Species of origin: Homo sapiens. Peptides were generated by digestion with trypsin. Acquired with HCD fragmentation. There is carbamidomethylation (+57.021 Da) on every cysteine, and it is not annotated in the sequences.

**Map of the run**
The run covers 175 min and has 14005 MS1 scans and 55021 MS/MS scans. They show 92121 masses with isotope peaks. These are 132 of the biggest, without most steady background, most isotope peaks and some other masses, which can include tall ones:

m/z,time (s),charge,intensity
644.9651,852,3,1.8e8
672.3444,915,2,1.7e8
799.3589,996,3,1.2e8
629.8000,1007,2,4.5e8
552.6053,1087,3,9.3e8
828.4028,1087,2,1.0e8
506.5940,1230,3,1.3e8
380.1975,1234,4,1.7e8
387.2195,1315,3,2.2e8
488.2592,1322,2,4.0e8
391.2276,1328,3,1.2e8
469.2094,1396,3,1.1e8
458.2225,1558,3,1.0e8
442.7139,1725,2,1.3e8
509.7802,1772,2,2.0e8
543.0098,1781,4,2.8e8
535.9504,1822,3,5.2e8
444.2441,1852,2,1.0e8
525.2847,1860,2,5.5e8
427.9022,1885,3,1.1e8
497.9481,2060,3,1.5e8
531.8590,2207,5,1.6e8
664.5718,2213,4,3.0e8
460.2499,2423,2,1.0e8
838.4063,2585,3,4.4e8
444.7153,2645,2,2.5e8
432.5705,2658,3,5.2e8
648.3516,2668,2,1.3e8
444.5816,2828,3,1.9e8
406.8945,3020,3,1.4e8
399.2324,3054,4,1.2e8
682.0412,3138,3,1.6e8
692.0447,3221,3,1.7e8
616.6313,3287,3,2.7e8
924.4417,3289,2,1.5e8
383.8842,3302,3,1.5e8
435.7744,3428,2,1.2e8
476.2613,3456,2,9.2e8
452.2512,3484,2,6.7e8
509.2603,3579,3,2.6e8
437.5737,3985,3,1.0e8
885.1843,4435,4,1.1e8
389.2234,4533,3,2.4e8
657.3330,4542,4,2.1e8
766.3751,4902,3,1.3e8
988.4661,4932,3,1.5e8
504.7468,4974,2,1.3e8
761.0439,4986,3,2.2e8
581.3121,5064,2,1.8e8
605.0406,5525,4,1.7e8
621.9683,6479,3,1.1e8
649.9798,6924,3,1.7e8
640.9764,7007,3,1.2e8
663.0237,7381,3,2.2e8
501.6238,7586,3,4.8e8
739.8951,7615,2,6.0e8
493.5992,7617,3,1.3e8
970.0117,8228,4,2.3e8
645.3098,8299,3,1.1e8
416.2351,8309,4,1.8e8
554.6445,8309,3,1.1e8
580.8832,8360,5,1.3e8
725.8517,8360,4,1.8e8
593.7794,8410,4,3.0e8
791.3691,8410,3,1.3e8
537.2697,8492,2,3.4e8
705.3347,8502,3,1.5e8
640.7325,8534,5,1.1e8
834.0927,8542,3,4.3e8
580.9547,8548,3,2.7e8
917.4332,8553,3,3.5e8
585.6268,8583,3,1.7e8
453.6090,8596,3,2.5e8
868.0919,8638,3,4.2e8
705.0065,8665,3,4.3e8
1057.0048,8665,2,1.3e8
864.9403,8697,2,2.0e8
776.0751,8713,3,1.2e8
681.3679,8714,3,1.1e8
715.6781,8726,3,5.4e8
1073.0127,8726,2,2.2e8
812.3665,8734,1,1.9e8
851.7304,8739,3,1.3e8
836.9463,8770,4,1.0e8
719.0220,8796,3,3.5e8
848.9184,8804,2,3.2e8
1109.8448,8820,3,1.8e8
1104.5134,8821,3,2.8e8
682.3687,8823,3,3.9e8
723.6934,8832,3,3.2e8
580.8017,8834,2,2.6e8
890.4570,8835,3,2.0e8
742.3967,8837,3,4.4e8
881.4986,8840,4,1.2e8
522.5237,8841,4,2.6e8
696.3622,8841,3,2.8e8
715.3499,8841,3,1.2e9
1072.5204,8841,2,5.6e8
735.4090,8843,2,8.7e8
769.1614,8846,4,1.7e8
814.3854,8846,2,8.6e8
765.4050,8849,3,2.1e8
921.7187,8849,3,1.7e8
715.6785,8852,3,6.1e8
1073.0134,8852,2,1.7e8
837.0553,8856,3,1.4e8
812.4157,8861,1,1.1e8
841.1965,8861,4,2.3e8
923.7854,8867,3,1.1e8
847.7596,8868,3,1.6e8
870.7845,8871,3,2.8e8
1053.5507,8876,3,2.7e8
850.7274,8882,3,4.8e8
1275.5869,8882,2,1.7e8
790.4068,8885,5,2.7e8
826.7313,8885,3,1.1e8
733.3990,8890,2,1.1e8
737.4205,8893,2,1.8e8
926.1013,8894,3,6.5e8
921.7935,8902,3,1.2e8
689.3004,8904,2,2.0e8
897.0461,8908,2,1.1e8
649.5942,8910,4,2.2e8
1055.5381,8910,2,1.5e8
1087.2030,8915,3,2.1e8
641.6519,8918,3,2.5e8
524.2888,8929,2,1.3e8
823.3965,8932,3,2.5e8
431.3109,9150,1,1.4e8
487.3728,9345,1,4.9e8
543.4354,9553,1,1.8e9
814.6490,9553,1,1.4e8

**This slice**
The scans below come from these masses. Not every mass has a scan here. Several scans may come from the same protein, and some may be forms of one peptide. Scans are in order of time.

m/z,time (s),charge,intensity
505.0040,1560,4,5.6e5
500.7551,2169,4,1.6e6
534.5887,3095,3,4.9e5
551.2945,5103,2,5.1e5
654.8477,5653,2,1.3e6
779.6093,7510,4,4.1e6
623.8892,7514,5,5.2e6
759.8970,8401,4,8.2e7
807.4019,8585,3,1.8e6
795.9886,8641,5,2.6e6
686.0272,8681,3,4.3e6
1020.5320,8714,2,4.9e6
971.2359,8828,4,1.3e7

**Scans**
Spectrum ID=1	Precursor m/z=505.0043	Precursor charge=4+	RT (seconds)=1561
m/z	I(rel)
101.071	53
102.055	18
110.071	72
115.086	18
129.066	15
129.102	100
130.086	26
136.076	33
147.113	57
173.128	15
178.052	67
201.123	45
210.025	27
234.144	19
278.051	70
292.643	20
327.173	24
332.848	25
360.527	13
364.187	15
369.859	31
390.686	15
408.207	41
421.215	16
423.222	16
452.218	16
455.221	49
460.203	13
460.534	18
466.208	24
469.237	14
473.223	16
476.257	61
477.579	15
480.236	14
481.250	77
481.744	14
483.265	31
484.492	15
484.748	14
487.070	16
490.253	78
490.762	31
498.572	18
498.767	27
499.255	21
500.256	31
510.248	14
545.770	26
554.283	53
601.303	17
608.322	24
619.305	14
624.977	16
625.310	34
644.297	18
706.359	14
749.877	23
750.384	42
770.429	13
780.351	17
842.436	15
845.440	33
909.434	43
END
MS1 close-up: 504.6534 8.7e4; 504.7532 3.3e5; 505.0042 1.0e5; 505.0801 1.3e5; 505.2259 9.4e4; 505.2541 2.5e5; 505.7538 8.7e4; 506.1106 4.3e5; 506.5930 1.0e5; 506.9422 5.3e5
Best match: KNRSDIGAHQP[Oxidation]GMSLSSSK picked at isotope +1, 65%; alternatively KNRSDIGAHQPGM[Oxidation]SLSSSK picked at isotope +1, 25%
Marked peaks under the best match:
ion	m/z
y1-H2O	129.102
b9 2+	490.253
b9-H2O 2+	481.250
imm. H	110.071
y1	147.113
imm. Q	101.071
b10 2+	554.283
y9 2+	455.221
y9	909.434
y4	408.207
b10 3+	369.859
precursor-H2O 4+	500.256
b10-NH3 2+	545.770
y1-NH3	130.086
y6	608.322
b9 3+	327.173
b5-NH3 2+	292.643
y2	234.144
b5	601.303
b8	842.436
b9-NH3 2+	481.744
y10-H2O 2+	510.248

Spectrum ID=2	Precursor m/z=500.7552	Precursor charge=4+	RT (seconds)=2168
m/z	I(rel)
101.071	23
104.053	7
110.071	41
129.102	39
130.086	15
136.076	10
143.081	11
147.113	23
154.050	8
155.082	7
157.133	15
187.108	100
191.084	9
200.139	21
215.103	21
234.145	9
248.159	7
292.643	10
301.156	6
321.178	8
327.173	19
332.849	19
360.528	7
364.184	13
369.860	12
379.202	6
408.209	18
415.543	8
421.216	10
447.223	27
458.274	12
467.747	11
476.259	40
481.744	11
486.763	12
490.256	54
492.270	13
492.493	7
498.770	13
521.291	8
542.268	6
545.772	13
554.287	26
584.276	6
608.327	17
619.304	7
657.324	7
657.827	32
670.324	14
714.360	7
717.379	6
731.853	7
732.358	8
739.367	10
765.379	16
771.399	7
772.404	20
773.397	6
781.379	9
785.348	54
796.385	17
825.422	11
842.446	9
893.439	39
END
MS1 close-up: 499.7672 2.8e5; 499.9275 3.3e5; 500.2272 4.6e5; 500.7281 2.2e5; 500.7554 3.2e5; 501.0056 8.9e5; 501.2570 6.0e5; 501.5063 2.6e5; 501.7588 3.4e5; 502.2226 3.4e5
Best match: KNRSDIGAHQPGMSLSSSK, 99%
Marked peaks:
ion	m/z
b9 2+	490.256
imm. H	110.071
y1-H2O	129.102
y9	893.439
y9 2+	447.223
b10 2+	554.287
y1	147.113
imm. Q	101.071
b9 3+	327.173
y4	408.209
y6	608.327
y8	796.385
y1-NH3	130.086
b10-NH3 2+	545.772
b10 3+	369.860
b9-NH3 2+	481.744
b8-NH3	825.422
b5-NH3 2+	292.643
b12 3+	421.216
y7	739.367
b8	842.446
y2	234.145
y5	521.291
y3	321.178
PG internal	155.082
imm. M	104.053
b5 2+	301.156
b5-NH3	584.276
Probable second peptide in the scan: DVDGAYMTK, 2+, precursor 500.23. Ions: b2 215.103, y2 248.159, y3 379.202, y4 542.268, y6 670.324, y7 785.348

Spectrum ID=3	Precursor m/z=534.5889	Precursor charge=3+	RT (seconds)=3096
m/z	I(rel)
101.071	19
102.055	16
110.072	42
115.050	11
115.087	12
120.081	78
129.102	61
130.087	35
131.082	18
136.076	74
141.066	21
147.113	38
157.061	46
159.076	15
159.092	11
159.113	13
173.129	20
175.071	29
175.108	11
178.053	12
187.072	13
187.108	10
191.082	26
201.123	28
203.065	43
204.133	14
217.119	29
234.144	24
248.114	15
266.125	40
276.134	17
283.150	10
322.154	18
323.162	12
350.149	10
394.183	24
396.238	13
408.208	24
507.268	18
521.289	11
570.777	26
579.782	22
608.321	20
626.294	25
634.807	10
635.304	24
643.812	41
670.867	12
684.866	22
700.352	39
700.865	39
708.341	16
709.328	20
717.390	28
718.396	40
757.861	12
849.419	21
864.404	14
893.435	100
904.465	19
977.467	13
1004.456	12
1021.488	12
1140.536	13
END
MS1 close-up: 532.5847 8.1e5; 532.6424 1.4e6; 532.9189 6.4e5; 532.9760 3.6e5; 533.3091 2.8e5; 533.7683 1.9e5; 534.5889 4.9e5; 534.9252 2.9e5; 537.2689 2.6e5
Relative to scan 2, this peptide measures about 398.25 Da lighter. Shared peaks include scan 2's y1, y2, y4, y5, y6 and y9.
Best match: SDIGAHQPGMSLSSSK, 99%
Marked peaks:
ion	m/z
y9	893.435
y1-H2O	129.102
b2	203.065
imm. H	110.072
y13 2+	643.812
GAH internal	266.125
y14 2+	700.352
y1	147.113
y1-NH3	130.087
y2-NH3	217.119
a2	175.071
y11-H2O 2+	570.777
GAHQ internal	394.183
y13-NH3 2+	635.304
y4	408.208
y2	234.144
y11 2+	579.782
y6	608.321
b7	709.328
imm. Q	101.071
y11-H2O	1140.536
y10	1021.488
y10-NH3	1004.456
y15 2+	757.861
y5	521.289
y13-H2O 2+	634.807

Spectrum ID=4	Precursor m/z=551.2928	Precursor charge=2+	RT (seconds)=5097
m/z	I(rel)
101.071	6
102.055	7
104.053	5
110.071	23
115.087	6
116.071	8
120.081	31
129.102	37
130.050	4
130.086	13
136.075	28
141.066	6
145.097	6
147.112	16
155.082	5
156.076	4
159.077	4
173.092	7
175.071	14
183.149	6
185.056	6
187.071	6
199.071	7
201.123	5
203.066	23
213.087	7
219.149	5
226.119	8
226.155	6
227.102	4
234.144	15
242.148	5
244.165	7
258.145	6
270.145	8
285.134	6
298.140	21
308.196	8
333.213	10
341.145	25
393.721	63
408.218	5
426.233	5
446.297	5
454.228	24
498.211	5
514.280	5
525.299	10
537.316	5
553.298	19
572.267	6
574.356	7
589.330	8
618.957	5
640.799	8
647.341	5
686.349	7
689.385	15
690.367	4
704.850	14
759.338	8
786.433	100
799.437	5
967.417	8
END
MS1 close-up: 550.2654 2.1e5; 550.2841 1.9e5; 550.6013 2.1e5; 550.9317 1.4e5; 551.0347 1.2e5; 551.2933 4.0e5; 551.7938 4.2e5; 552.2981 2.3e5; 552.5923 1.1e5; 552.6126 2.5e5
Best match: DSLPDQLVSK, 99%
Marked peaks:
ion	m/z
y7	786.433
y7 2+	393.721
y1-H2O	129.102
PDQ internal	341.145
LPDQ internal	454.228
b2	203.066
b3-H2O	298.140
PDQLV internal	553.298
y1	147.112
y6	689.385
y2	234.144
a2	175.071
y1-NH3	130.086
y3	333.213
y5	574.356
imm. Q	101.071
b2-H2O	185.056
y4	446.297

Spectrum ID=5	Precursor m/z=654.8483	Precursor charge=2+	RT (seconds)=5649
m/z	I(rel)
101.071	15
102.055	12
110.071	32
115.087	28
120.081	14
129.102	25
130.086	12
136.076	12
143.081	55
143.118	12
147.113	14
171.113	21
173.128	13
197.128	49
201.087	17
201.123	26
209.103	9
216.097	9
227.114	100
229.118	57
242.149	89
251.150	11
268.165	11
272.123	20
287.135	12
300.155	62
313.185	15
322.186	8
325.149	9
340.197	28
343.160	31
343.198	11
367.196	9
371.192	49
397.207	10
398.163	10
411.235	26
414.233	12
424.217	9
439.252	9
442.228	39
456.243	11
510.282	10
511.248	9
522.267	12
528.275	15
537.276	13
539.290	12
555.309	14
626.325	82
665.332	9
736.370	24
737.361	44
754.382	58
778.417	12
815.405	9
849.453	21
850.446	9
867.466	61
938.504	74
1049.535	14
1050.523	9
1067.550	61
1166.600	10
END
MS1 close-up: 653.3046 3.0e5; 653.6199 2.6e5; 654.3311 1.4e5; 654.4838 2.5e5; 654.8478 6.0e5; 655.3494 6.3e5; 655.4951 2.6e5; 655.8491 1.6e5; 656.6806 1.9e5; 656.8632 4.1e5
Best match: AAVEALQSQALHA, 99%
Marked peaks:
ion	m/z
y2	227.114
b3	242.149
y6	626.325
y9	938.504
AVE internal	300.155
y10	1067.550
y8	867.466
y7	754.382
VE internal	229.118
b2	143.081
b4	371.192
y7-NH3	737.361
b5	442.228
imm. H	110.071
a2	115.087
y3	340.197
y4	411.235
VE-CO internal	201.123
y7-H2O	736.370
AV internal	171.113
y8-H2O	849.453
EA internal	201.087
ALQ internal	313.185
imm. Q	101.071
y10-H2O	1049.535
b6	555.309
imm. E	102.055
a5	414.233
AV-CO internal	143.118
y5	539.290
y5-NH3	522.267
SQA internal	287.135
a4	343.198
LH internal	251.150
b5-H2O	424.217
y2-H2O	209.103
y8-NH3	850.446
y10-NH3	1050.523
QS internal	216.097
y3-H2O	322.186

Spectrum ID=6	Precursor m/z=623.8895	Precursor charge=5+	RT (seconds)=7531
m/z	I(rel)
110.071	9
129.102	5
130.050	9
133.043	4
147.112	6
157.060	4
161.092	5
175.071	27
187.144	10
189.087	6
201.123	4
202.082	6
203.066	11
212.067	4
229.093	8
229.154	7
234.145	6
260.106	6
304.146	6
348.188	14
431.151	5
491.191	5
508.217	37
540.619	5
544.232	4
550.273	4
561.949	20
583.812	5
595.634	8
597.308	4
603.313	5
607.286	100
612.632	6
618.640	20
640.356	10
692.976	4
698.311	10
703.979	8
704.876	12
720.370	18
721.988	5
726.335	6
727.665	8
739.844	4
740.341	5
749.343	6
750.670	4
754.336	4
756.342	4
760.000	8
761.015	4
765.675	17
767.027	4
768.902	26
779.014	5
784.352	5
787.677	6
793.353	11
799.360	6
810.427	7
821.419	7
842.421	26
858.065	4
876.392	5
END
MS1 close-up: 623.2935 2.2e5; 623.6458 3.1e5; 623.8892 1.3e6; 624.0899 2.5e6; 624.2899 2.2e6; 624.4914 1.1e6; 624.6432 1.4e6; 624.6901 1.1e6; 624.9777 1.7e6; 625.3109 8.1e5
Best match: DSNNLCLHFNPRFNAHGDANTIVCNSK, 99%
Marked peaks:
ion	m/z
y5	607.286
y4	508.217
a2	175.071
y6	720.370
b20 3+	765.675
y3	348.188
b2	203.066
imm. H	110.071
b18 3+	703.979
b19 3+	727.665
NN internal	229.093
y7	821.419
y2	234.145
y1	147.112
b21 3+	799.360
VC internal	260.106
SN internal	202.082
y5 2+	304.146
y1-H2O	129.102
y4-NH3	491.191
b4	431.151
y22 3+	858.065
b5	544.232
imm. C(cam)	133.043
y20 3+	767.027

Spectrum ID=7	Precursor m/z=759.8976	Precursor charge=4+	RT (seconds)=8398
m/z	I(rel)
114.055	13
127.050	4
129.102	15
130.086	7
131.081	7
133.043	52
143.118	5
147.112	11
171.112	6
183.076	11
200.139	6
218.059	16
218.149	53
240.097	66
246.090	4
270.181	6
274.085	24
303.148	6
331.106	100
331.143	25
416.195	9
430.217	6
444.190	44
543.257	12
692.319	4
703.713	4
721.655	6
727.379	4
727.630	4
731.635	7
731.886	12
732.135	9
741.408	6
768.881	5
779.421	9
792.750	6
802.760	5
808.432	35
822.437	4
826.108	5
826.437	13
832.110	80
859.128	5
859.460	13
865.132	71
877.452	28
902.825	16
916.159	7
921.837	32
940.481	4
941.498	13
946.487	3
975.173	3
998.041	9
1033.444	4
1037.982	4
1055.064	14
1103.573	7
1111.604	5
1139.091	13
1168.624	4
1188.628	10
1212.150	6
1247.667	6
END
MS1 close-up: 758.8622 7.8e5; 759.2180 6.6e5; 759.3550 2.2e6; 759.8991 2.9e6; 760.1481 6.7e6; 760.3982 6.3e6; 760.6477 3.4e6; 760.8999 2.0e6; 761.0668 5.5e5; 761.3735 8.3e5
Best match: [Acetyl]-ACGLVASNLNLKPGECLRVRGEVAPDAK, 99%
Marked peaks:
ion	m/z
b3	331.106
y23 3+	832.110
y24 3+	865.132
y2	218.149
imm. C(cam)	133.043
b4	444.190
y22 3+	808.432
y26 3+	921.837
y16 2+	877.452
CGL internal	331.143
b2	274.085
y25 3+	902.825
CG internal	218.059
y1-H2O	129.102
y19 2+	1055.064
b1	114.055
y17 2+	941.498
y27 4+ isotope	731.886
b5	543.257
y1	147.112
y27 4+ 2nd isotope	732.135
y18 2+	998.041
y21 3+	779.421
a4	416.195
y27 4+	731.635
y1-NH3	130.086
y20 3+	741.408
GL internal	171.112
y2-H2O	200.139
GLV internal	270.181
y23 2+	1247.667
y22 2+	1212.150
GL-CO internal	143.118
y20 2+	1111.604
y21 2+	1168.624
a2	246.090
y13-NH3 2+	727.379
y19 3+	703.713
b26 3+	940.481
y27 3+	975.173

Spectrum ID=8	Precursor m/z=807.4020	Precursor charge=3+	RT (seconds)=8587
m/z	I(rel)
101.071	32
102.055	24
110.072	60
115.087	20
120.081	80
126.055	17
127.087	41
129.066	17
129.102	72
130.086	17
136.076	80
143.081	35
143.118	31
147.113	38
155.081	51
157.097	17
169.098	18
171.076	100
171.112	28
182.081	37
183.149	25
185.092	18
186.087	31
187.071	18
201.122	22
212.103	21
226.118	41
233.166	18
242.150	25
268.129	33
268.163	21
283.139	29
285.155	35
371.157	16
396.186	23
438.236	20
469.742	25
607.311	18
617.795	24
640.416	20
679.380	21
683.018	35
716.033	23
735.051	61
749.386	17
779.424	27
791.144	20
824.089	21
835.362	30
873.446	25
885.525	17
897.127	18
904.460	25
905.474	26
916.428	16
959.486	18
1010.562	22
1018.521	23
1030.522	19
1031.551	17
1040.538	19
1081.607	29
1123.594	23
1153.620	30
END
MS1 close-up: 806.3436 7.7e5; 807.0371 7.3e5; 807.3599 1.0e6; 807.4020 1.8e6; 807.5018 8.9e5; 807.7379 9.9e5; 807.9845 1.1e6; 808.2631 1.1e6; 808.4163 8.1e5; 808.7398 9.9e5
Best match: unidentified

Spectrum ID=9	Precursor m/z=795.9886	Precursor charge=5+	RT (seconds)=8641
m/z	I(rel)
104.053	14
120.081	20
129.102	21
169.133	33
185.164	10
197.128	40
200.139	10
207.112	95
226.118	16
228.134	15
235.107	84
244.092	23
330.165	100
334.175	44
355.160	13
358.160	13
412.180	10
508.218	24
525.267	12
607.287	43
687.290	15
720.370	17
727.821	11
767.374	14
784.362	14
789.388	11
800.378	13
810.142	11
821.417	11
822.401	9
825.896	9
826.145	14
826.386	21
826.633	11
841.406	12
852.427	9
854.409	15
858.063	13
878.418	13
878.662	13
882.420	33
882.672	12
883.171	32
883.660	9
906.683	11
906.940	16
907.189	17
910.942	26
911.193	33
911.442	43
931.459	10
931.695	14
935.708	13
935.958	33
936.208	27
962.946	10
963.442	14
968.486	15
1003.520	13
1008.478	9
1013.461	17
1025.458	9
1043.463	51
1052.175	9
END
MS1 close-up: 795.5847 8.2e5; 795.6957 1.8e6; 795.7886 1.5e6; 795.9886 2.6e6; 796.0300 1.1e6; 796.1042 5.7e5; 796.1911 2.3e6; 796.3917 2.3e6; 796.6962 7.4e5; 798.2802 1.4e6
Best match: SFVLNLGKDSNNLCLHFNPRFNAHGDANTIVCNSK picked at isotope +2, 30%; alternatively SFVLNLGKDSNNLCLHFNPRFN[Deamidated]AHGDANTIVCNSK picked at isotope +1, 10%; alternatively SFVLNLGKDSNNLCLHFNPRFNAHGDAN[Deamidated]TIVCNSK picked at isotope +1, 10%; alternatively SFVLNLGKDSNNLCLHFN[Deamidated]PRFNAHGDANTIVCNSK picked at isotope +1, 5%; alternatively another sequence or form, 45%
Marked peaks under the best match:
ion	m/z
a2	207.112
b2	235.107
b3	334.175
y5	607.287
y4	508.218
GDA internal	244.092
y1-H2O	129.102
imm. F	120.081
y6	720.370
y22 3+	858.063
y7	821.417

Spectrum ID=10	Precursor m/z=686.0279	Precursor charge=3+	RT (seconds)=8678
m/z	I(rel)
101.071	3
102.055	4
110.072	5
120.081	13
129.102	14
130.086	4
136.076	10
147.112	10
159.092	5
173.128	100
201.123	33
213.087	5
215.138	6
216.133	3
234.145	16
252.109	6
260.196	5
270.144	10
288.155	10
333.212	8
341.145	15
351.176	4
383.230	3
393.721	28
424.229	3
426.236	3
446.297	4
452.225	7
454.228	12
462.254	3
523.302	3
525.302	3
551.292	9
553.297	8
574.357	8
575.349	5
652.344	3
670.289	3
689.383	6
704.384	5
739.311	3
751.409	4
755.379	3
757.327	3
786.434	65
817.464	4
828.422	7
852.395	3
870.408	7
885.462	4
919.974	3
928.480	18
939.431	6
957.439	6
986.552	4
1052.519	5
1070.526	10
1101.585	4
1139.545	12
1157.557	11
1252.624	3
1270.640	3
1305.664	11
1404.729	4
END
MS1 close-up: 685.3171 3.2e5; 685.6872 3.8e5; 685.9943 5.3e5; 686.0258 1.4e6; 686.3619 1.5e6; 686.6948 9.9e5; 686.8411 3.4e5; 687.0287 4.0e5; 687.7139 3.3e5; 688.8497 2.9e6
Compared with scan 4, the neutral mass is about 954.49 Da heavier. Recurring here: scan 4's y1, y2, y3, y4, y5, y6, y7 and y7 2+. Moved by the same mass: scan 4's b2 to 1157.557 (b12 here).
Best match: SLSLGGHVGFDSLPDQLVSK, 99%
Marked peaks:
ion	m/z
a2	173.128
y7	786.434
b2	201.123
y7 2+	393.721
y18 2+	928.480
y2	234.145
PDQ internal	341.145
y1-H2O	129.102
imm. F	120.081
LPDQ internal	454.228
b12-H2O	1139.545
b12	1157.557
y12	1305.664
b3-H2O	270.144
y1	147.112
b11	1070.526
b3	288.155
y10 2+	551.292
y5	574.357
y3	333.212
PDQLV internal	553.297
y16 2+	828.422
y6	689.383
y4-NH3 2+	215.138
GGH internal	252.109
b11-H2O	1052.519
imm. H	110.072
PD internal	213.087
y1-NH3	130.086
b8	751.409
GGHV internal	351.176
y9	986.552
y4	446.297
y10	1101.585
y13	1404.729
b13	1270.640
imm. Q	101.071
b4-H2O	383.230
y2-H2O	216.133
y18-NH3 2+	919.974
b13-H2O	1252.624
b7	652.344

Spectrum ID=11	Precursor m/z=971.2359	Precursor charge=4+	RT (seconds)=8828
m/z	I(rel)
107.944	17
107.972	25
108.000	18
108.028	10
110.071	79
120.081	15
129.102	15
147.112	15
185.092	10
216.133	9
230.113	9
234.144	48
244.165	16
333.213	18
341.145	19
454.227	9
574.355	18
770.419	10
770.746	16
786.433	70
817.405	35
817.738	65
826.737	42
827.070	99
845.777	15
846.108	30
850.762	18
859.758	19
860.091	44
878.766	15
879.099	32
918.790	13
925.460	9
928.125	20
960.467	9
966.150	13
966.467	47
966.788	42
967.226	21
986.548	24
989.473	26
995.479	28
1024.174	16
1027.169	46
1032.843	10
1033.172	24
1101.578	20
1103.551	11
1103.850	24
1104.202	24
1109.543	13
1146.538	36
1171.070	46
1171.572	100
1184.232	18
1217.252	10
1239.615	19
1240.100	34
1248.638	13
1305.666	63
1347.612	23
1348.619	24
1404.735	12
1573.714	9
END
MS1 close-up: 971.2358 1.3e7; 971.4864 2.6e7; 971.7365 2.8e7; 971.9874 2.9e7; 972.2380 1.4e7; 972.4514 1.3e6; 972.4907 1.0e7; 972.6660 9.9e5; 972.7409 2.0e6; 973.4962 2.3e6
Relative to scan 10, the neutral mass is about 1825.85 Da heavier. Shared peaks include that scan's y2, y3, y5, y7, y9, y10, y12 and y13.
Best match: [Acetyl]-AATDLERFSNAEPEPRSLSLGGHVGFDSLPDQLVSK, 90%
Marked peaks:
ion	m/z
b22 2+ isotope	1171.572
b23 3+ isotope	827.070
imm. H	110.071
y7	786.433
y12	1305.666
y2	234.144
b22 2+	1171.070
b24 3+ isotope	860.091
b23 3+	826.737
b25 3+ isotope	879.099
y24 3+ isotope	846.108
y9	986.548
b29 3+ isotope	1033.172
b12 isotope	1348.619
b12	1347.612
y10	1101.578
b24 3+	859.758
b23 2+	1239.615
PDQ internal	341.145
y5	574.355
y3	333.213
b25 3+	878.766
y1	147.112
y24 3+	845.777
imm. F	120.081
y1-H2O	129.102
y11	1248.638
y13	1404.735
b29 3+	1032.843
y22 3+	770.419
b2	185.092
LPDQ internal	454.227
b14	1573.714
y2-H2O	216.133

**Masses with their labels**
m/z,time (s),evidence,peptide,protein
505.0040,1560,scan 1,KNRSDIGAHQP[Oxidation]GMSLSSSK picked at isotope +1 (site uncertain),SEPTIN8
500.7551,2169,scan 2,KNRSDIGAHQPGMSLSSSK,SEPTIN8
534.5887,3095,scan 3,SDIGAHQPGMSLSSSK,SEPTIN8
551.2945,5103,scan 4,DSLPDQLVSK,SEPTIN8
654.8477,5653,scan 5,AAVEALQSQALHA,SEPTIN8
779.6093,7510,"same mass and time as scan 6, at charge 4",DSNNLCLHFNPRFNAHGDANTIVCNSK,LGALS1
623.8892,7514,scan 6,DSNNLCLHFNPRFNAHGDANTIVCNSK,LGALS1
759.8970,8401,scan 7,[Acetyl]-ACGLVASNLNLKPGECLRVRGEVAPDAK,LGALS1
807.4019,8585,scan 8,unassigned,-
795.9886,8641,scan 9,SFVLNLGKDSNNLCLHFNPRFNAHGDANTIVCNSK picked at isotope +2 (only a guess),"LGALS1, if the peptide is right"
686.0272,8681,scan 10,SLSLGGHVGFDSLPDQLVSK,SEPTIN8
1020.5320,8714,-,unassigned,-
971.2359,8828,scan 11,[Acetyl]-AATDLERFSNAEPEPRSLSLGGHVGFDSLPDQLVSK,SEPTIN8

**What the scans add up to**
- Scans 1, 2, 3, 4, 5, 10 and 11: 6 peptides of Septin-8 (SEPTIN8, Q92599). These scans cover residues 2-37, 403-415 and 428-446 of its 483 residues.
- Scans 6 and 7: 2 peptides of Galectin-1 (LGALS1, P09382). These scans cover residues 2-29 and 38-64 of its 135 residues. Scan 9 may belong here too.